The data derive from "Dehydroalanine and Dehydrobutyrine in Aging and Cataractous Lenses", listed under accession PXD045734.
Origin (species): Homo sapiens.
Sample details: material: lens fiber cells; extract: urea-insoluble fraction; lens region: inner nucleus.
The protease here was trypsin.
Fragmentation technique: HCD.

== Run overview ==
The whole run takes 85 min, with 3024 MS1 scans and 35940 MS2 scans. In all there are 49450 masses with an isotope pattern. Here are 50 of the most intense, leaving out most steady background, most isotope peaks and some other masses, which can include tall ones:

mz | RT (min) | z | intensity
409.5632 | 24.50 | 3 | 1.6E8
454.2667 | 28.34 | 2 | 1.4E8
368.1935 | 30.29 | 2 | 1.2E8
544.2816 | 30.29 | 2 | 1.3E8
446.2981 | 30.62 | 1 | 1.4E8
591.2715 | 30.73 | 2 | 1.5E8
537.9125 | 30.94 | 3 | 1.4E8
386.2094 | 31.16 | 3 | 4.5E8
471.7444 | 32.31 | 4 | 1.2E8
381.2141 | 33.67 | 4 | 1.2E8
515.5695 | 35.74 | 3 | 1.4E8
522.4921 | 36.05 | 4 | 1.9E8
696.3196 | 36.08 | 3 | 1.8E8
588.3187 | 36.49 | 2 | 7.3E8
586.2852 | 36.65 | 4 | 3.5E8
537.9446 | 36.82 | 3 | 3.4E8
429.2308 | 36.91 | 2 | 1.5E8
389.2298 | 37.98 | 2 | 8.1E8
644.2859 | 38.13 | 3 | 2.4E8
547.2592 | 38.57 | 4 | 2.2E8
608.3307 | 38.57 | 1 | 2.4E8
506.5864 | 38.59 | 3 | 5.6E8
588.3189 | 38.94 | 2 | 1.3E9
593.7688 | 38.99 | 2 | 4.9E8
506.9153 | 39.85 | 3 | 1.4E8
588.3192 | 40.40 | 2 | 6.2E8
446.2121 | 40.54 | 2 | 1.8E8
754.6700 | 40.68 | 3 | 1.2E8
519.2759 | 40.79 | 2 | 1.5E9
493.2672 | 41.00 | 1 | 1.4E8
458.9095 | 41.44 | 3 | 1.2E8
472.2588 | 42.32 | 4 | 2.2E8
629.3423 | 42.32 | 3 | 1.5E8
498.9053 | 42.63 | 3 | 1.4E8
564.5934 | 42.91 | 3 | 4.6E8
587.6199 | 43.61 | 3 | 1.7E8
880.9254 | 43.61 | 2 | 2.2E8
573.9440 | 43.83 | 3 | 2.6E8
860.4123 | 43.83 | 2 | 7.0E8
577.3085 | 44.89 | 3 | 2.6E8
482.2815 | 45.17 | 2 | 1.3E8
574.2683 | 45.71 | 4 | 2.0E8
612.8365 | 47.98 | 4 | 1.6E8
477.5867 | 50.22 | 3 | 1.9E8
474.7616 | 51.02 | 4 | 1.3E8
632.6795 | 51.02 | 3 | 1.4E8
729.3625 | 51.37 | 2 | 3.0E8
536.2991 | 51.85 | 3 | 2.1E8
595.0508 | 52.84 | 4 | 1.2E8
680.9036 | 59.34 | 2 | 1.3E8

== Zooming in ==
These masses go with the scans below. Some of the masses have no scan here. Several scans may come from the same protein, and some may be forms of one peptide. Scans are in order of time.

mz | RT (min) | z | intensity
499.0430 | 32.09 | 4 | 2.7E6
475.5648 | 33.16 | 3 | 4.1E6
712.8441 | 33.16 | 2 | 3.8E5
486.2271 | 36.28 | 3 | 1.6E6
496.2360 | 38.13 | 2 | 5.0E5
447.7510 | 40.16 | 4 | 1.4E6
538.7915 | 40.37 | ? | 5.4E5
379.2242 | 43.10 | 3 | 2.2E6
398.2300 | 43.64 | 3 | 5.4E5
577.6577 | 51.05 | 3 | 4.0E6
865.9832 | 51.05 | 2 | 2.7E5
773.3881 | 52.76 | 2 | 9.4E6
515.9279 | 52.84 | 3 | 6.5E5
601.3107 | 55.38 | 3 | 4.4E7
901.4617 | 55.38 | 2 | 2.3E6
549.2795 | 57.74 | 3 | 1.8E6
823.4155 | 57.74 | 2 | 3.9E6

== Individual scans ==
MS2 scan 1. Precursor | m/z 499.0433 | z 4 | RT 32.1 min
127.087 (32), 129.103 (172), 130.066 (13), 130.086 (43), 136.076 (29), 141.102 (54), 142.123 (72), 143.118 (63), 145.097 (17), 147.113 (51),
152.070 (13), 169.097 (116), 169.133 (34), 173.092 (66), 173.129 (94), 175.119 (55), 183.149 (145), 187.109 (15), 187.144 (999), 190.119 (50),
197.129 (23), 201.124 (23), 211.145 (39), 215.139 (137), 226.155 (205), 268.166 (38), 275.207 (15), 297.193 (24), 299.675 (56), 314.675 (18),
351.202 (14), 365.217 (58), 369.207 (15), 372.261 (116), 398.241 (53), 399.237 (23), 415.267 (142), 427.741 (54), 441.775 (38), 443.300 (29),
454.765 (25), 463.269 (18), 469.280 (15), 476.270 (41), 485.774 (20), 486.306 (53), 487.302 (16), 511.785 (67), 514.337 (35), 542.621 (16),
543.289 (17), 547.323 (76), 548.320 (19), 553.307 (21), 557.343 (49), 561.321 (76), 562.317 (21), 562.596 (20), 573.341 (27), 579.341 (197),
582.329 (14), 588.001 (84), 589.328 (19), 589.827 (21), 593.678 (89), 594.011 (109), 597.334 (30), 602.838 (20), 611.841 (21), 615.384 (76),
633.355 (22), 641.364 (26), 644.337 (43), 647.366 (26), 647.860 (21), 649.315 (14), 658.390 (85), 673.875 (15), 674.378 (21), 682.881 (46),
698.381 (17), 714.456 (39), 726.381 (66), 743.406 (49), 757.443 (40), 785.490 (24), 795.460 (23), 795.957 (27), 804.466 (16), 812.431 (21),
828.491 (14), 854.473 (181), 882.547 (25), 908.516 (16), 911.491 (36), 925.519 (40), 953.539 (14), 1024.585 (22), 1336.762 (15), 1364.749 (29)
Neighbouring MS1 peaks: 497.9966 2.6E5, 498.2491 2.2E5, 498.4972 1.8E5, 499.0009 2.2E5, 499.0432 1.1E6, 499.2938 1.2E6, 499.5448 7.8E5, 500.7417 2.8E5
Ranking: not identified

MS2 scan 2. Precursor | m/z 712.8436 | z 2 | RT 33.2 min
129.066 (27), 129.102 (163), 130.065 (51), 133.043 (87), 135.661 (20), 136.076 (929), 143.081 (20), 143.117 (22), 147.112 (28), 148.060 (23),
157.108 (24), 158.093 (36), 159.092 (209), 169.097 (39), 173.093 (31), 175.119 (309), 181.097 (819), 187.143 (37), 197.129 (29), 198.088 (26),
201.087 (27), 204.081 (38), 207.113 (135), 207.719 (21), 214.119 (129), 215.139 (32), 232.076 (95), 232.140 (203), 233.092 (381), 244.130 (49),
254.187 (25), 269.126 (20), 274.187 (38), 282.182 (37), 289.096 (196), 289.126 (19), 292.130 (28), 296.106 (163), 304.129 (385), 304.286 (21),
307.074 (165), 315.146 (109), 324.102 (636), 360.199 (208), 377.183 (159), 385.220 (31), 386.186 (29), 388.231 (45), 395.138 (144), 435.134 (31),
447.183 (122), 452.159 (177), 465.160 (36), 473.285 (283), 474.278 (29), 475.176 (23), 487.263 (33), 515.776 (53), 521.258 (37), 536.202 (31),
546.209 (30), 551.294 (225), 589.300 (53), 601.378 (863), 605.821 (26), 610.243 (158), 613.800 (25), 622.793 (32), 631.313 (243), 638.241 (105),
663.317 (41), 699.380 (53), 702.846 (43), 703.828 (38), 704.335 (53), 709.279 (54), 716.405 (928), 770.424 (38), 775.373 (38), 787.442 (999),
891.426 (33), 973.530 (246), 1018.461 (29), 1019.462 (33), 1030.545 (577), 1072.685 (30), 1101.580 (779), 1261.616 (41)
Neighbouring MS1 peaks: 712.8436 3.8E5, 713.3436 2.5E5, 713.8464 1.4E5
Ranking:
* YC(cam)AGWADKIQGR (99%)
Peak assignments:
| m/z | ion |
|---|---|
| 129.066 | AG internal |
| 133.043 | imm C(cam) |
| 136.076 | imm Y |
| 157.108 | y1-H2O |
| 158.093 | y1-NH3 |
| 159.092 | imm W |
| 175.119 | y1 |
| 204.081 | C(cam)A-CO internal |
| 232.076 | C(cam)A internal |
| 232.140 | y2 |
| 244.130 | DK internal |
| 289.096 | C(cam)AG internal |
| 296.106 | a2 |
| 315.146 | AGW internal |
| 324.102 | b2 |
| 360.199 | y3 |
| 385.220 | y7-H2O^2 |
| 395.138 | b3 |
| 452.159 | b4 |
| 473.285 | y4 |
| 475.176 | C(cam)AGW internal |
| 487.263 | y8^2 |
| 515.776 | y9^2 |
| 551.294 | y10^2 |
| 601.378 | y5 |
| 610.243 | a5 |
| 622.793 | y11-NH3^2 |
| 631.313 | y11^2 |
| 638.241 | b5 |
| 699.380 | y6-NH3 |
| 703.828 | precursor-H2O^2 |
| 704.335 | precursor-NH3^2 |
| 709.279 | b6 |
| 716.405 | y6 |
| 770.424 | y7-NH3 |
| 787.442 | y7 |
| 973.530 | y8 |
| 1030.545 | y9 |
| 1101.580 | y10 |
| 1261.616 | y11 |

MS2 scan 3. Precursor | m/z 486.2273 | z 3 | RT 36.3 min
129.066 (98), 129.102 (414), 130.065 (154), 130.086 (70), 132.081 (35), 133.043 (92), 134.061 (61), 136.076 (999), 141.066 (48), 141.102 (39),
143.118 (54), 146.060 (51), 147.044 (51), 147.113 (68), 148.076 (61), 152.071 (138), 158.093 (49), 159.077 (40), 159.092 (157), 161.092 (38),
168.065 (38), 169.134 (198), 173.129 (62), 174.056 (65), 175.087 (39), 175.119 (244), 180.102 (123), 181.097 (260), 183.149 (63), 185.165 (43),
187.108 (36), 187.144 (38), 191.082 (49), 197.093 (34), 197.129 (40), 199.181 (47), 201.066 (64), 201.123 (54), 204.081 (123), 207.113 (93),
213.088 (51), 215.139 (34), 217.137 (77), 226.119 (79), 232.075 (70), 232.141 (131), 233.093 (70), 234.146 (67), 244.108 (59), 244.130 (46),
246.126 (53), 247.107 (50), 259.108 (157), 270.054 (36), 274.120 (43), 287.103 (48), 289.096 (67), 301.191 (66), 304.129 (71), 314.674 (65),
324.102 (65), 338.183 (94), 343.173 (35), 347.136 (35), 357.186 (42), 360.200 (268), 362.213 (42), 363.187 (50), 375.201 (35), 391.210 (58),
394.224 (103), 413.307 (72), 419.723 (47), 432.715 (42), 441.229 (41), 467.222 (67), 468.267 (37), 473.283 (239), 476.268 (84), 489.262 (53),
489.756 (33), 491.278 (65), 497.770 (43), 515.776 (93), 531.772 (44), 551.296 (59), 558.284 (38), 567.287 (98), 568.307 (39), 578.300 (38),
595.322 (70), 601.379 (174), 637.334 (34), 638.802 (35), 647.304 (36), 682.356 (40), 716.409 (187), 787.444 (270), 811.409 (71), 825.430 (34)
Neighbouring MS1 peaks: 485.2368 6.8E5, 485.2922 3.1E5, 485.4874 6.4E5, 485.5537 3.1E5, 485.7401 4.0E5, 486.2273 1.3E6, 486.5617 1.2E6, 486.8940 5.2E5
Relative to scan 2, the neutral mass is about 31.99 Da heavier. Recurring here: that scan's b2, y1, y2, y3, y4, y5, y6 and y7. Moved by the same mass, divided by the ion's charge: that scan's y9^2 to 531.772, y10^2 to 567.287, y11^2 to 647.304.
Ranking:
* YC(cam)AGW(diox)ADKIQGR (85%)
Peak assignments:
| m/z | ion |
|---|---|
| 133.043 | imm C(cam) |
| 136.076 | imm Y |
| 158.093 | y1-NH3 |
| 159.092 | imm W |
| 175.119 | y1 |
| 232.141 | y2 |
| 289.096 | C(cam)AG internal |
| 301.191 | y5^2 |
| 324.102 | b2 |
| 343.173 | y3-NH3 |
| 347.136 | AGW(diox) internal |
| 360.200 | y3 |
| 394.224 | y7^2 |
| 473.283 | y4 |
| 531.772 | y9^2 |
| 558.284 | y10-H2O^2 |
| 567.287 | y10^2 |
| 601.379 | y5 |
| 647.304 | y11^2 |
| 716.409 | y6 |
| 787.444 | y7 |

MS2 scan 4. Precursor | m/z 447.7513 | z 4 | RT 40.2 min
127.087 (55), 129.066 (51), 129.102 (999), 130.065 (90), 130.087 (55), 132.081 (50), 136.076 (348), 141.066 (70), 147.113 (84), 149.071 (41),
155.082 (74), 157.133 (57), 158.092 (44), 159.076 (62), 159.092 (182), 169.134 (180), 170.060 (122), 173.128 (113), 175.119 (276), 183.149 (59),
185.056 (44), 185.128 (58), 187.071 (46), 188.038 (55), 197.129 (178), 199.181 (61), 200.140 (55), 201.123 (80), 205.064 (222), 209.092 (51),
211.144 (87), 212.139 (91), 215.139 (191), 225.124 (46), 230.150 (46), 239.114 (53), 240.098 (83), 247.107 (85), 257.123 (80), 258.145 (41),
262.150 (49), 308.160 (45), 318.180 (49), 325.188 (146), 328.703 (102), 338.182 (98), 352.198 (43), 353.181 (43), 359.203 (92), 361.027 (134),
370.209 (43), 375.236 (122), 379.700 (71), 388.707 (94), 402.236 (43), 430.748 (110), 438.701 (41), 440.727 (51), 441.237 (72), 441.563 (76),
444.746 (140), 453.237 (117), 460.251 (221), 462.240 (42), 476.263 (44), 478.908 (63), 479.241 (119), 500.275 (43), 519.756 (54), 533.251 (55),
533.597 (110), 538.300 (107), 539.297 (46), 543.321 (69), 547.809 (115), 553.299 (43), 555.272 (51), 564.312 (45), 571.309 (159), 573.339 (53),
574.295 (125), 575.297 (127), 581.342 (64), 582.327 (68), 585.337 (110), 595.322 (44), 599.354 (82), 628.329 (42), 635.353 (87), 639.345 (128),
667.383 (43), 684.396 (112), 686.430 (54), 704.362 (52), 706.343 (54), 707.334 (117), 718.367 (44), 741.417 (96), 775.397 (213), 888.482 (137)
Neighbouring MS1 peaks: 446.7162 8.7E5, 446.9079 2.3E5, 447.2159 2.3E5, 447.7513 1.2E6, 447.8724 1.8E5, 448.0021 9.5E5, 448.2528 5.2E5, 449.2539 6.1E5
Ranking: no peptide assigned

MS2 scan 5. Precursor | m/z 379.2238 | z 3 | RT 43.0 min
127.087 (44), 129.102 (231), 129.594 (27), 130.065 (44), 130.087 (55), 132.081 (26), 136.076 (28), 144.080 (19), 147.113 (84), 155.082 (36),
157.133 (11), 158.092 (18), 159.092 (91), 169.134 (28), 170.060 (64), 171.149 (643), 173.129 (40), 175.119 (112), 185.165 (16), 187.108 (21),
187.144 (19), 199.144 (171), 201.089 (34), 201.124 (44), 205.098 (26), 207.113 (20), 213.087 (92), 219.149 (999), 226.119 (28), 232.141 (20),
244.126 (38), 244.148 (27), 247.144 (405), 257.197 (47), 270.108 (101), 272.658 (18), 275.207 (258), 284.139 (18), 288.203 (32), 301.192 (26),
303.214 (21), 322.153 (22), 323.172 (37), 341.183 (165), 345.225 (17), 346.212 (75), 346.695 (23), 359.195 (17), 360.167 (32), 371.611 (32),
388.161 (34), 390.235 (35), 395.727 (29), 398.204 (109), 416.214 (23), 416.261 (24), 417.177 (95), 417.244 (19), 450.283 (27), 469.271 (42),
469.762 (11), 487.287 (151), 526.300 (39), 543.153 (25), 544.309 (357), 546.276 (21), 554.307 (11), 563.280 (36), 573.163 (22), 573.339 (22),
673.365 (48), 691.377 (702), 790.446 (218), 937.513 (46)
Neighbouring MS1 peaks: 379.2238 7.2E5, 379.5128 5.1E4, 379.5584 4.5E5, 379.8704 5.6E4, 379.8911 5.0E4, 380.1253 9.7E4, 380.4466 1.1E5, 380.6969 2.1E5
Ranking:
* VVFVFGPDKK (99%)
Peak assignments:
| m/z | ion |
|---|---|
| 127.087 | GP-CO internal |
| 129.102 | y1-H2O |
| 129.594 | y2-NH3^2 |
| 130.087 | y1-NH3 |
| 147.113 | y1 |
| 155.082 | GP internal |
| 171.149 | a2 |
| 187.108 | y3-NH3^2 |
| 199.144 | b2 |
| 205.098 | FG internal |
| 213.087 | PD internal |
| 219.149 | VF-CO internal |
| 244.148 | y4^2 |
| 247.144 | VF internal |
| 257.197 | y2-H2O |
| 270.108 | GPD internal |
| 272.658 | y5^2 |
| 275.207 | y2 |
| 341.183 | PDK internal |
| 346.212 | b3 |
| 390.235 | y3 |
| 395.727 | y7^2 |
| 398.204 | GPDK internal |
| 417.177 | FGPD internal |
| 487.287 | y4 |
| 526.300 | y5-H2O |
| 544.309 | y5 |
| 673.365 | y6-H2O |
| 691.377 | y6 |
| 790.446 | y7 |
| 937.513 | y8 |

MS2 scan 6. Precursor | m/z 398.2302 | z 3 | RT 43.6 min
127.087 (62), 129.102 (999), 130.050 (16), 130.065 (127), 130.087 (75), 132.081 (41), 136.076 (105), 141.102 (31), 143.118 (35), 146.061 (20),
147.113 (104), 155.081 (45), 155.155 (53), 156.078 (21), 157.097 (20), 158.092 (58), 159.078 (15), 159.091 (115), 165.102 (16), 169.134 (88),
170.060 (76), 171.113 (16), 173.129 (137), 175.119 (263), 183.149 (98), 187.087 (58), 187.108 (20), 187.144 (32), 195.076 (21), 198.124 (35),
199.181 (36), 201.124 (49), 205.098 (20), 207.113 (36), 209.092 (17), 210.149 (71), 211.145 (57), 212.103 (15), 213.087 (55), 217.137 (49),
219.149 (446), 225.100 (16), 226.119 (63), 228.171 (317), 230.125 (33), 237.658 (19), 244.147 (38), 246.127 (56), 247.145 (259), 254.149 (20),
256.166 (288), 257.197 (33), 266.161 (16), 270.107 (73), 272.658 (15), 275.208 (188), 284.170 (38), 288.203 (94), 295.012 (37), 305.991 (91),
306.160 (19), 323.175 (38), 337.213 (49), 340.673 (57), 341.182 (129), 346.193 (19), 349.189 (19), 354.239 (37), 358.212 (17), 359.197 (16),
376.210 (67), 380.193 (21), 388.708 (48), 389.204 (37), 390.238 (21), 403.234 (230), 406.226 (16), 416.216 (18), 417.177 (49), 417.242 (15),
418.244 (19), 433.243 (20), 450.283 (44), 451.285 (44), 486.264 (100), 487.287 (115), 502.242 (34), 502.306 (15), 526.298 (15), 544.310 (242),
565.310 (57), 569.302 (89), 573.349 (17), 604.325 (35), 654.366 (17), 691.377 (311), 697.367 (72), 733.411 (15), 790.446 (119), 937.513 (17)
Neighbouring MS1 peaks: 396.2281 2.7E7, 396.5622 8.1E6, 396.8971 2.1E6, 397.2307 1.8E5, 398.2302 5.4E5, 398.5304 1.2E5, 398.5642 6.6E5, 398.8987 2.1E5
Relative to scan 5, this peptide measures about 57.02 Da heavier. The peaks in common include that scan's y3, y4, y4^2, y5, y5^2, y6, y7 and y8. Moved by the same mass: that scan's b2 to 256.166, b3 to 403.234.
Ranking:
* (cam)-VVFVFGPDKK (85%)
Peak assignments:
| m/z | ion |
|---|---|
| 127.087 | GP-CO internal |
| 129.102 | a1 |
| 130.087 | y1-NH3 |
| 147.113 | y1 |
| 155.081 | GP internal |
| 157.097 | b1 |
| 187.108 | y3-NH3^2 |
| 205.098 | FG internal |
| 213.087 | PD internal |
| 219.149 | VF-CO internal |
| 228.171 | a2 |
| 244.147 | y4^2 |
| 247.145 | VF internal |
| 256.166 | b2 |
| 257.197 | y2-H2O |
| 270.107 | GPD internal |
| 272.658 | y5^2 |
| 275.208 | y2 |
| 341.182 | PDK internal |
| 346.193 | y6^2 |
| 390.238 | y3 |
| 403.234 | b3 |
| 417.177 | FGPD internal |
| 487.287 | y4 |
| 502.306 | b4 |
| 526.298 | y5-H2O |
| 544.310 | y5 |
| 691.377 | y6 |
| 790.446 | y7 |
| 937.513 | y8 |

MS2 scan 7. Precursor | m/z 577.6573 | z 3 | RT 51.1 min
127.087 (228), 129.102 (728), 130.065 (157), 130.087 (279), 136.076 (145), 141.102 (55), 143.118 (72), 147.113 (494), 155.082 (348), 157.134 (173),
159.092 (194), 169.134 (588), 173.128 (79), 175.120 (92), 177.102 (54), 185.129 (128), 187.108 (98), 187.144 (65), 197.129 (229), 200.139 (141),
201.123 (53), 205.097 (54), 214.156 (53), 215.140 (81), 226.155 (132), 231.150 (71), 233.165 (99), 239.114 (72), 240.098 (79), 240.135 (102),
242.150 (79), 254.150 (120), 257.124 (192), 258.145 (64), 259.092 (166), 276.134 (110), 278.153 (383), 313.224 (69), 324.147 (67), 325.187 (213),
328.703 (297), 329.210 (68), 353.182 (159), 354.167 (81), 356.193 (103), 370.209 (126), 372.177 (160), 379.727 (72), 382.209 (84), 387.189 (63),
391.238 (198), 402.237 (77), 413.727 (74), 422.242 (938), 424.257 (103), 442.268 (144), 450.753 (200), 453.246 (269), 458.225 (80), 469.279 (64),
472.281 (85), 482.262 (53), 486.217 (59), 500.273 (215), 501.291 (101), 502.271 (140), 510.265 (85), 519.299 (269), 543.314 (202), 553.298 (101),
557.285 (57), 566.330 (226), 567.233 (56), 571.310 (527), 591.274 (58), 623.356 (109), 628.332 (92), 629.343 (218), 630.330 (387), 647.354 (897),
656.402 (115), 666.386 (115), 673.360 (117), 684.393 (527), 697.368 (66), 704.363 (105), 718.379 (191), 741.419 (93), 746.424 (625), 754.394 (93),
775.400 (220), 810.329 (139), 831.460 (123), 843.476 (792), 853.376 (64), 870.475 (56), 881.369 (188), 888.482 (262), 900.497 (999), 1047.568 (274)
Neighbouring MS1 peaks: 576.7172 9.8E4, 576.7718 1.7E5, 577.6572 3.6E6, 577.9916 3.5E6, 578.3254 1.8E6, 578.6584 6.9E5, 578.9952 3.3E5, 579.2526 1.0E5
Ranking:
* IAKEEIFGPVQQIMK (99%)
Peak assignments:
| m/z | ion |
|---|---|
| 127.087 | GP-CO internal |
| 129.102 | y1-H2O |
| 130.087 | y1-NH3 |
| 147.113 | y1 |
| 155.082 | GP internal |
| 157.134 | a2 |
| 169.134 | PV-CO internal |
| 177.102 | FG-CO internal |
| 185.129 | b2 |
| 197.129 | PV internal |
| 200.139 | AK internal |
| 205.097 | FG internal |
| 214.156 | QI-CO internal |
| 240.135 | KE-H2O internal |
| 242.150 | QI internal |
| 254.150 | GPV internal |
| 257.124 | QQ internal |
| 258.145 | KE internal |
| 259.092 | EE internal |
| 278.153 | y2 |
| 313.224 | b3 |
| 325.187 | PVQ internal |
| 354.167 | EEI-H2O internal |
| 356.193 | VQQ internal |
| 370.209 | QQI internal |
| 372.177 | EEI internal |
| 382.209 | GPVQ internal |
| 387.189 | KEE internal |
| 391.238 | y3 |
| 413.727 | y7-NH3^2 |
| 422.242 | y7^2 |
| 424.257 | b4-H2O |
| 442.268 | b4 |
| 450.753 | y8^2 |
| 453.246 | PVQQ internal |
| 458.225 | AKEE internal |
| 469.279 | VQQI internal |
| 500.273 | KEEI internal |
| 502.271 | y4-NH3 |
| 519.299 | y4 |
| 543.314 | a5 |
| 553.298 | b5-H2O |
| 566.330 | PVQQI internal |
| 571.310 | b5 |
| 630.330 | y5-NH3 |
| 647.354 | y5 |
| 656.402 | a6 |
| 666.386 | b6-H2O |
| 684.393 | b6 |
| 697.368 | PVQQIM internal |
| 746.424 | y6 |
| 831.460 | b7 |
| 843.476 | y7 |
| 870.475 | b8-H2O |
| 888.482 | b8 |
| 900.497 | y8 |
| 1047.568 | y9 |

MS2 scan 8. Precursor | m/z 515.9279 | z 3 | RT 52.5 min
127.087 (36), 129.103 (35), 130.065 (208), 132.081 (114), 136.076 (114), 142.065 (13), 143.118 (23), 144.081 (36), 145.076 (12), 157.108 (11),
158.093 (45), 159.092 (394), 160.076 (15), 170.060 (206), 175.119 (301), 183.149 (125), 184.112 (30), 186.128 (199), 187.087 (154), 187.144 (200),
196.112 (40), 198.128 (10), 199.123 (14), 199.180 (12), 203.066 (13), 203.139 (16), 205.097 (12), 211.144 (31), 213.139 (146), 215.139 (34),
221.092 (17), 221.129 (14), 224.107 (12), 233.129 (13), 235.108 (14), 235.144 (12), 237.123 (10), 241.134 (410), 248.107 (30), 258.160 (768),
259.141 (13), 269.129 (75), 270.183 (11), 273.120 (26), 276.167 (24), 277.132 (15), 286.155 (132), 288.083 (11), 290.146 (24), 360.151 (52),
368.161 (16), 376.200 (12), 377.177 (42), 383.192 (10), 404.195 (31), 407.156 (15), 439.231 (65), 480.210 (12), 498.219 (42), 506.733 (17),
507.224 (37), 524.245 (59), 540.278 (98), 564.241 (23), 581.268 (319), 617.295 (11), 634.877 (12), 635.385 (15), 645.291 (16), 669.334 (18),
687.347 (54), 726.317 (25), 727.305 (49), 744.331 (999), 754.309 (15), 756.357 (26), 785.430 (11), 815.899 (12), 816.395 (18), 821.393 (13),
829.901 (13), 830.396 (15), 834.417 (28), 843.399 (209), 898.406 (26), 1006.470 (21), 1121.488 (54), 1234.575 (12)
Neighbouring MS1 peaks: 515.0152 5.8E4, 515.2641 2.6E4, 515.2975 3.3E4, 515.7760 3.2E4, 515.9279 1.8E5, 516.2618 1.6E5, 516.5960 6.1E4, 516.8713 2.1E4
Ranking:
* TIPIDGN(deam)FFTYTR (98%)
Peak assignments:
| m/z | ion |
|---|---|
| 136.076 | imm Y |
| 157.108 | y1-H2O |
| 158.093 | y1-NH3 |
| 175.119 | y1 |
| 187.144 | a2 |
| 215.139 | b2 |
| 259.141 | y2-NH3 |
| 276.167 | y2 |
| 288.083 | DGN(deam) internal |
| 383.192 | PIDG internal |
| 439.231 | y3 |
| 498.219 | PIDGN(deam) internal |
| 540.278 | y4 |
| 645.291 | PIDGN(deam)F internal |
| 669.334 | y5-H2O |
| 687.347 | y5 |
| 834.417 | y6 |
| 1121.488 | y9 |
| 1234.575 | y10 |

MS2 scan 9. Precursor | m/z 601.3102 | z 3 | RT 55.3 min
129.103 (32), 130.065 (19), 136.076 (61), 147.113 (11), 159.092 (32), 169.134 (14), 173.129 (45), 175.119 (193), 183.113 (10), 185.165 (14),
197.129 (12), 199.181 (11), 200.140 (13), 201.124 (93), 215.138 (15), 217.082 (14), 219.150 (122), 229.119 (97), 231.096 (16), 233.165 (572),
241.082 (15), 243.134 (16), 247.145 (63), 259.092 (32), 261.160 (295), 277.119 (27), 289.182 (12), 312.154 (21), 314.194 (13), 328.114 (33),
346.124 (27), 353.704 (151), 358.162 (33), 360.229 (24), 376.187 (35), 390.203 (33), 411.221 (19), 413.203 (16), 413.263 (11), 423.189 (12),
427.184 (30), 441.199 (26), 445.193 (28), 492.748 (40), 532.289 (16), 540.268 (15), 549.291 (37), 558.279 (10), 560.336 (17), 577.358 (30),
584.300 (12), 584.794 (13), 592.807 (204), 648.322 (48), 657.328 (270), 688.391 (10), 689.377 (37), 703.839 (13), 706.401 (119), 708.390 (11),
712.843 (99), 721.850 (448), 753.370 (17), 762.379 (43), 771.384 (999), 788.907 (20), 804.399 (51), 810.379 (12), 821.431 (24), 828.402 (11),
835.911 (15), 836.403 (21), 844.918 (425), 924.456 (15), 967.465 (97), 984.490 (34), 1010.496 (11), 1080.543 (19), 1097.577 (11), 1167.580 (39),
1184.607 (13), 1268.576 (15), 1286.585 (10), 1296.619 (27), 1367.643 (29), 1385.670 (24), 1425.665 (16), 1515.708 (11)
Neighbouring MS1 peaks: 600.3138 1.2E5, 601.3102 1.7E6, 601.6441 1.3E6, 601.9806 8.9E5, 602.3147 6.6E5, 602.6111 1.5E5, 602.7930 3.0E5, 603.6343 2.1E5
Ranking:
* IFVEESIYDEFVRR (99%)
Peak assignments:
| m/z | ion |
|---|---|
| 136.076 | imm Y |
| 173.129 | SI-CO internal |
| 175.119 | y1 |
| 183.113 | SI-H2O internal |
| 201.124 | SI internal |
| 217.082 | ES internal |
| 219.150 | FV-CO internal |
| 229.119 | VE internal |
| 231.096 | EE-CO internal |
| 233.165 | a2 |
| 241.082 | EE-H2O internal |
| 247.145 | FV internal |
| 259.092 | EE internal |
| 261.160 | b2 |
| 277.119 | EF internal |
| 289.182 | y4^2 |
| 314.194 | y2-NH3 |
| 328.114 | EES-H2O internal |
| 346.124 | EES internal |
| 353.704 | y5^2 |
| 358.162 | VEE internal |
| 360.229 | b3 |
| 376.187 | FVE internal |
| 411.221 | y6^2 |
| 413.263 | y3-NH3 |
| 445.193 | VEES internal |
| 492.748 | y7^2 |
| 532.289 | EFVR internal |
| 549.291 | y8^2 |
| 560.336 | y4-NH3 |
| 577.358 | y4 |
| 584.300 | y9-NH3^2 |
| 592.807 | y9^2 |
| 648.322 | y10-H2O^2 |
| 657.328 | y10^2 |
| 688.391 | y5-H2O |
| 689.377 | y5-NH3 |
| 706.401 | y5 |
| 712.843 | y11-H2O^2 |
| 721.850 | y11^2 |
| 762.379 | y12-H2O^2 |
| 771.384 | y12^2 |
| 804.399 | y6-NH3 |
| 821.431 | y6 |
| 835.911 | y13-H2O^2 |
| 836.403 | y13-NH3^2 |
| 844.918 | y13^2 |
| 967.465 | y7-NH3 |
| 984.490 | y7 |
| 1080.543 | y8-NH3 |
| 1097.577 | y8 |
| 1167.580 | y9-NH3 |
| 1184.607 | y9 |
| 1296.619 | y10-NH3 |
| 1425.665 | y11-NH3 |

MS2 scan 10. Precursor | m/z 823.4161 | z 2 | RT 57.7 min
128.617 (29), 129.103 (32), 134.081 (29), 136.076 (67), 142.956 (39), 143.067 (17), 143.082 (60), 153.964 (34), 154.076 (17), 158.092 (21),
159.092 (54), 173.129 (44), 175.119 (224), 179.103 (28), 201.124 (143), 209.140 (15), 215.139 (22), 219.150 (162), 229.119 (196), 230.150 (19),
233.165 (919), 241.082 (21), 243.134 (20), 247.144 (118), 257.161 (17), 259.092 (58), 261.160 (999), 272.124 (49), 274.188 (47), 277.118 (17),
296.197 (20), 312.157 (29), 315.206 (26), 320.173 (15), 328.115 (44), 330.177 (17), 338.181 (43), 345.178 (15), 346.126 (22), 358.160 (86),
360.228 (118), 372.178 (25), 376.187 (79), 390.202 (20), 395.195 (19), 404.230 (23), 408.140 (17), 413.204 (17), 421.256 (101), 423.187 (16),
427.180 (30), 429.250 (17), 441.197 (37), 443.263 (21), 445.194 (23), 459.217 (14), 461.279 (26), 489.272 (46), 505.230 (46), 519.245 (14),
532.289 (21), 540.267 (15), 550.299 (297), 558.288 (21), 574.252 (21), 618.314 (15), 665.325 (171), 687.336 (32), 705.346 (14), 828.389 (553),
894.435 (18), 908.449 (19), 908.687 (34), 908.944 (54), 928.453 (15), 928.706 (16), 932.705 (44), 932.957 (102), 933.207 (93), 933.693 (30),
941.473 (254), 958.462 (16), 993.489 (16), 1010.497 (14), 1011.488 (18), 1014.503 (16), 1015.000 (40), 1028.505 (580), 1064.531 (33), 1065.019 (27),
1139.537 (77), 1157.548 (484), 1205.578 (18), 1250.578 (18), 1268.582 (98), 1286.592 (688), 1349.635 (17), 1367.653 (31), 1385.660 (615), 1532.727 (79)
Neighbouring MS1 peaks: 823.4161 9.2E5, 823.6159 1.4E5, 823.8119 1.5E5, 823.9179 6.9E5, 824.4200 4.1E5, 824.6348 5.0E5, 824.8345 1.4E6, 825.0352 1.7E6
Against scan 9, this peptide measures about 156.09 Da lighter. The peaks in common include scan 9's b2, b3 and y1. Shifted by that mass: that scan's y5 to 550.299 (y4 here), y6 to 665.325 (y5 here), y7 to 828.389 (y6 here), y8 to 941.473 (y7 here), y9 to 1028.505 (y8 here).
Ranking:
* IFVEESIYDEFVR (99%)
Peak assignments:
| m/z | ion |
|---|---|
| 136.076 | imm Y |
| 158.092 | y1-NH3 |
| 173.129 | SI-CO internal |
| 175.119 | y1 |
| 201.124 | SI internal |
| 219.150 | FV-CO internal |
| 229.119 | VE internal |
| 233.165 | a2 |
| 241.082 | EE-H2O internal |
| 247.144 | FV internal |
| 257.161 | y2-NH3 |
| 259.092 | EE internal |
| 261.160 | b2 |
| 274.188 | y2 |
| 277.118 | EF internal |
| 328.115 | EES-H2O internal |
| 346.126 | EES internal |
| 358.160 | VEE internal |
| 360.228 | b3 |
| 376.187 | FVE internal |
| 404.230 | y3-NH3 |
| 408.140 | YDE internal |
| 421.256 | y3 |
| 445.194 | VEES internal |
| 461.279 | a4 |
| 489.272 | b4 |
| 505.230 | FVEE internal |
| 532.289 | y4-H2O |
| 550.299 | y4 |
| 618.314 | b5 |
| 665.325 | y5 |
| 687.336 | b6-H2O |
| 705.346 | b6 |
| 828.389 | y6 |
| 941.473 | y7 |
| 1010.497 | y8-H2O |
| 1011.488 | y8-NH3 |
| 1028.505 | y8 |
| 1139.537 | y9-H2O |
| 1157.548 | y9 |
| 1268.582 | y10-H2O |
| 1286.592 | y10 |
| 1367.653 | y11-H2O |
| 1385.660 | y11 |
| 1532.727 | y12 |

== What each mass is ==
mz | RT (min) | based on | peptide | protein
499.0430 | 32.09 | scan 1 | not assigned | -
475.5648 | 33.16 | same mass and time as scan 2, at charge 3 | YC(cam)AGWADKIQGR | ALDH1A1
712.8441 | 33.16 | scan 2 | YC(cam)AGWADKIQGR | ALDH1A1
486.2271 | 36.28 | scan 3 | YC(cam)AGW(diox)ADKIQGR | ALDH1A1
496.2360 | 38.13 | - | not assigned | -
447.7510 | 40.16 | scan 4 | not assigned | -
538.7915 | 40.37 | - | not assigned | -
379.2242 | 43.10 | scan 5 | VVFVFGPDKK | PRDX6
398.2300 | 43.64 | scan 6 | (cam)-VVFVFGPDKK | PRDX6
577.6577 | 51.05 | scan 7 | IAKEEIFGPVQQIMK | ALDH1A1
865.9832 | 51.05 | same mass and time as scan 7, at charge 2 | IAKEEIFGPVQQIMK | ALDH1A1
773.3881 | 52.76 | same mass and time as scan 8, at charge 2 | TIPIDGN(deam)FFTYTR | ALDH1A1
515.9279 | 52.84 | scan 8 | TIPIDGN(deam)FFTYTR | ALDH1A1
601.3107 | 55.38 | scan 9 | IFVEESIYDEFVRR | ALDH1A1
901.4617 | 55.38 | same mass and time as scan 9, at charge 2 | IFVEESIYDEFVRR | ALDH1A1
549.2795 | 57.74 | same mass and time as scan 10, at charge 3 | IFVEESIYDEFVR | ALDH1A1
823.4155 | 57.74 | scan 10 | IFVEESIYDEFVR | ALDH1A1

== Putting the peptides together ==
- Scans 2, 3, 7, 8, 9 and 10: 5 peptides of Aldehyde dehydrogenase 1A1 (ALDH1A1, P00352). These scans cover residues 132-156, 309-322 and 396-410 of its 501 residues.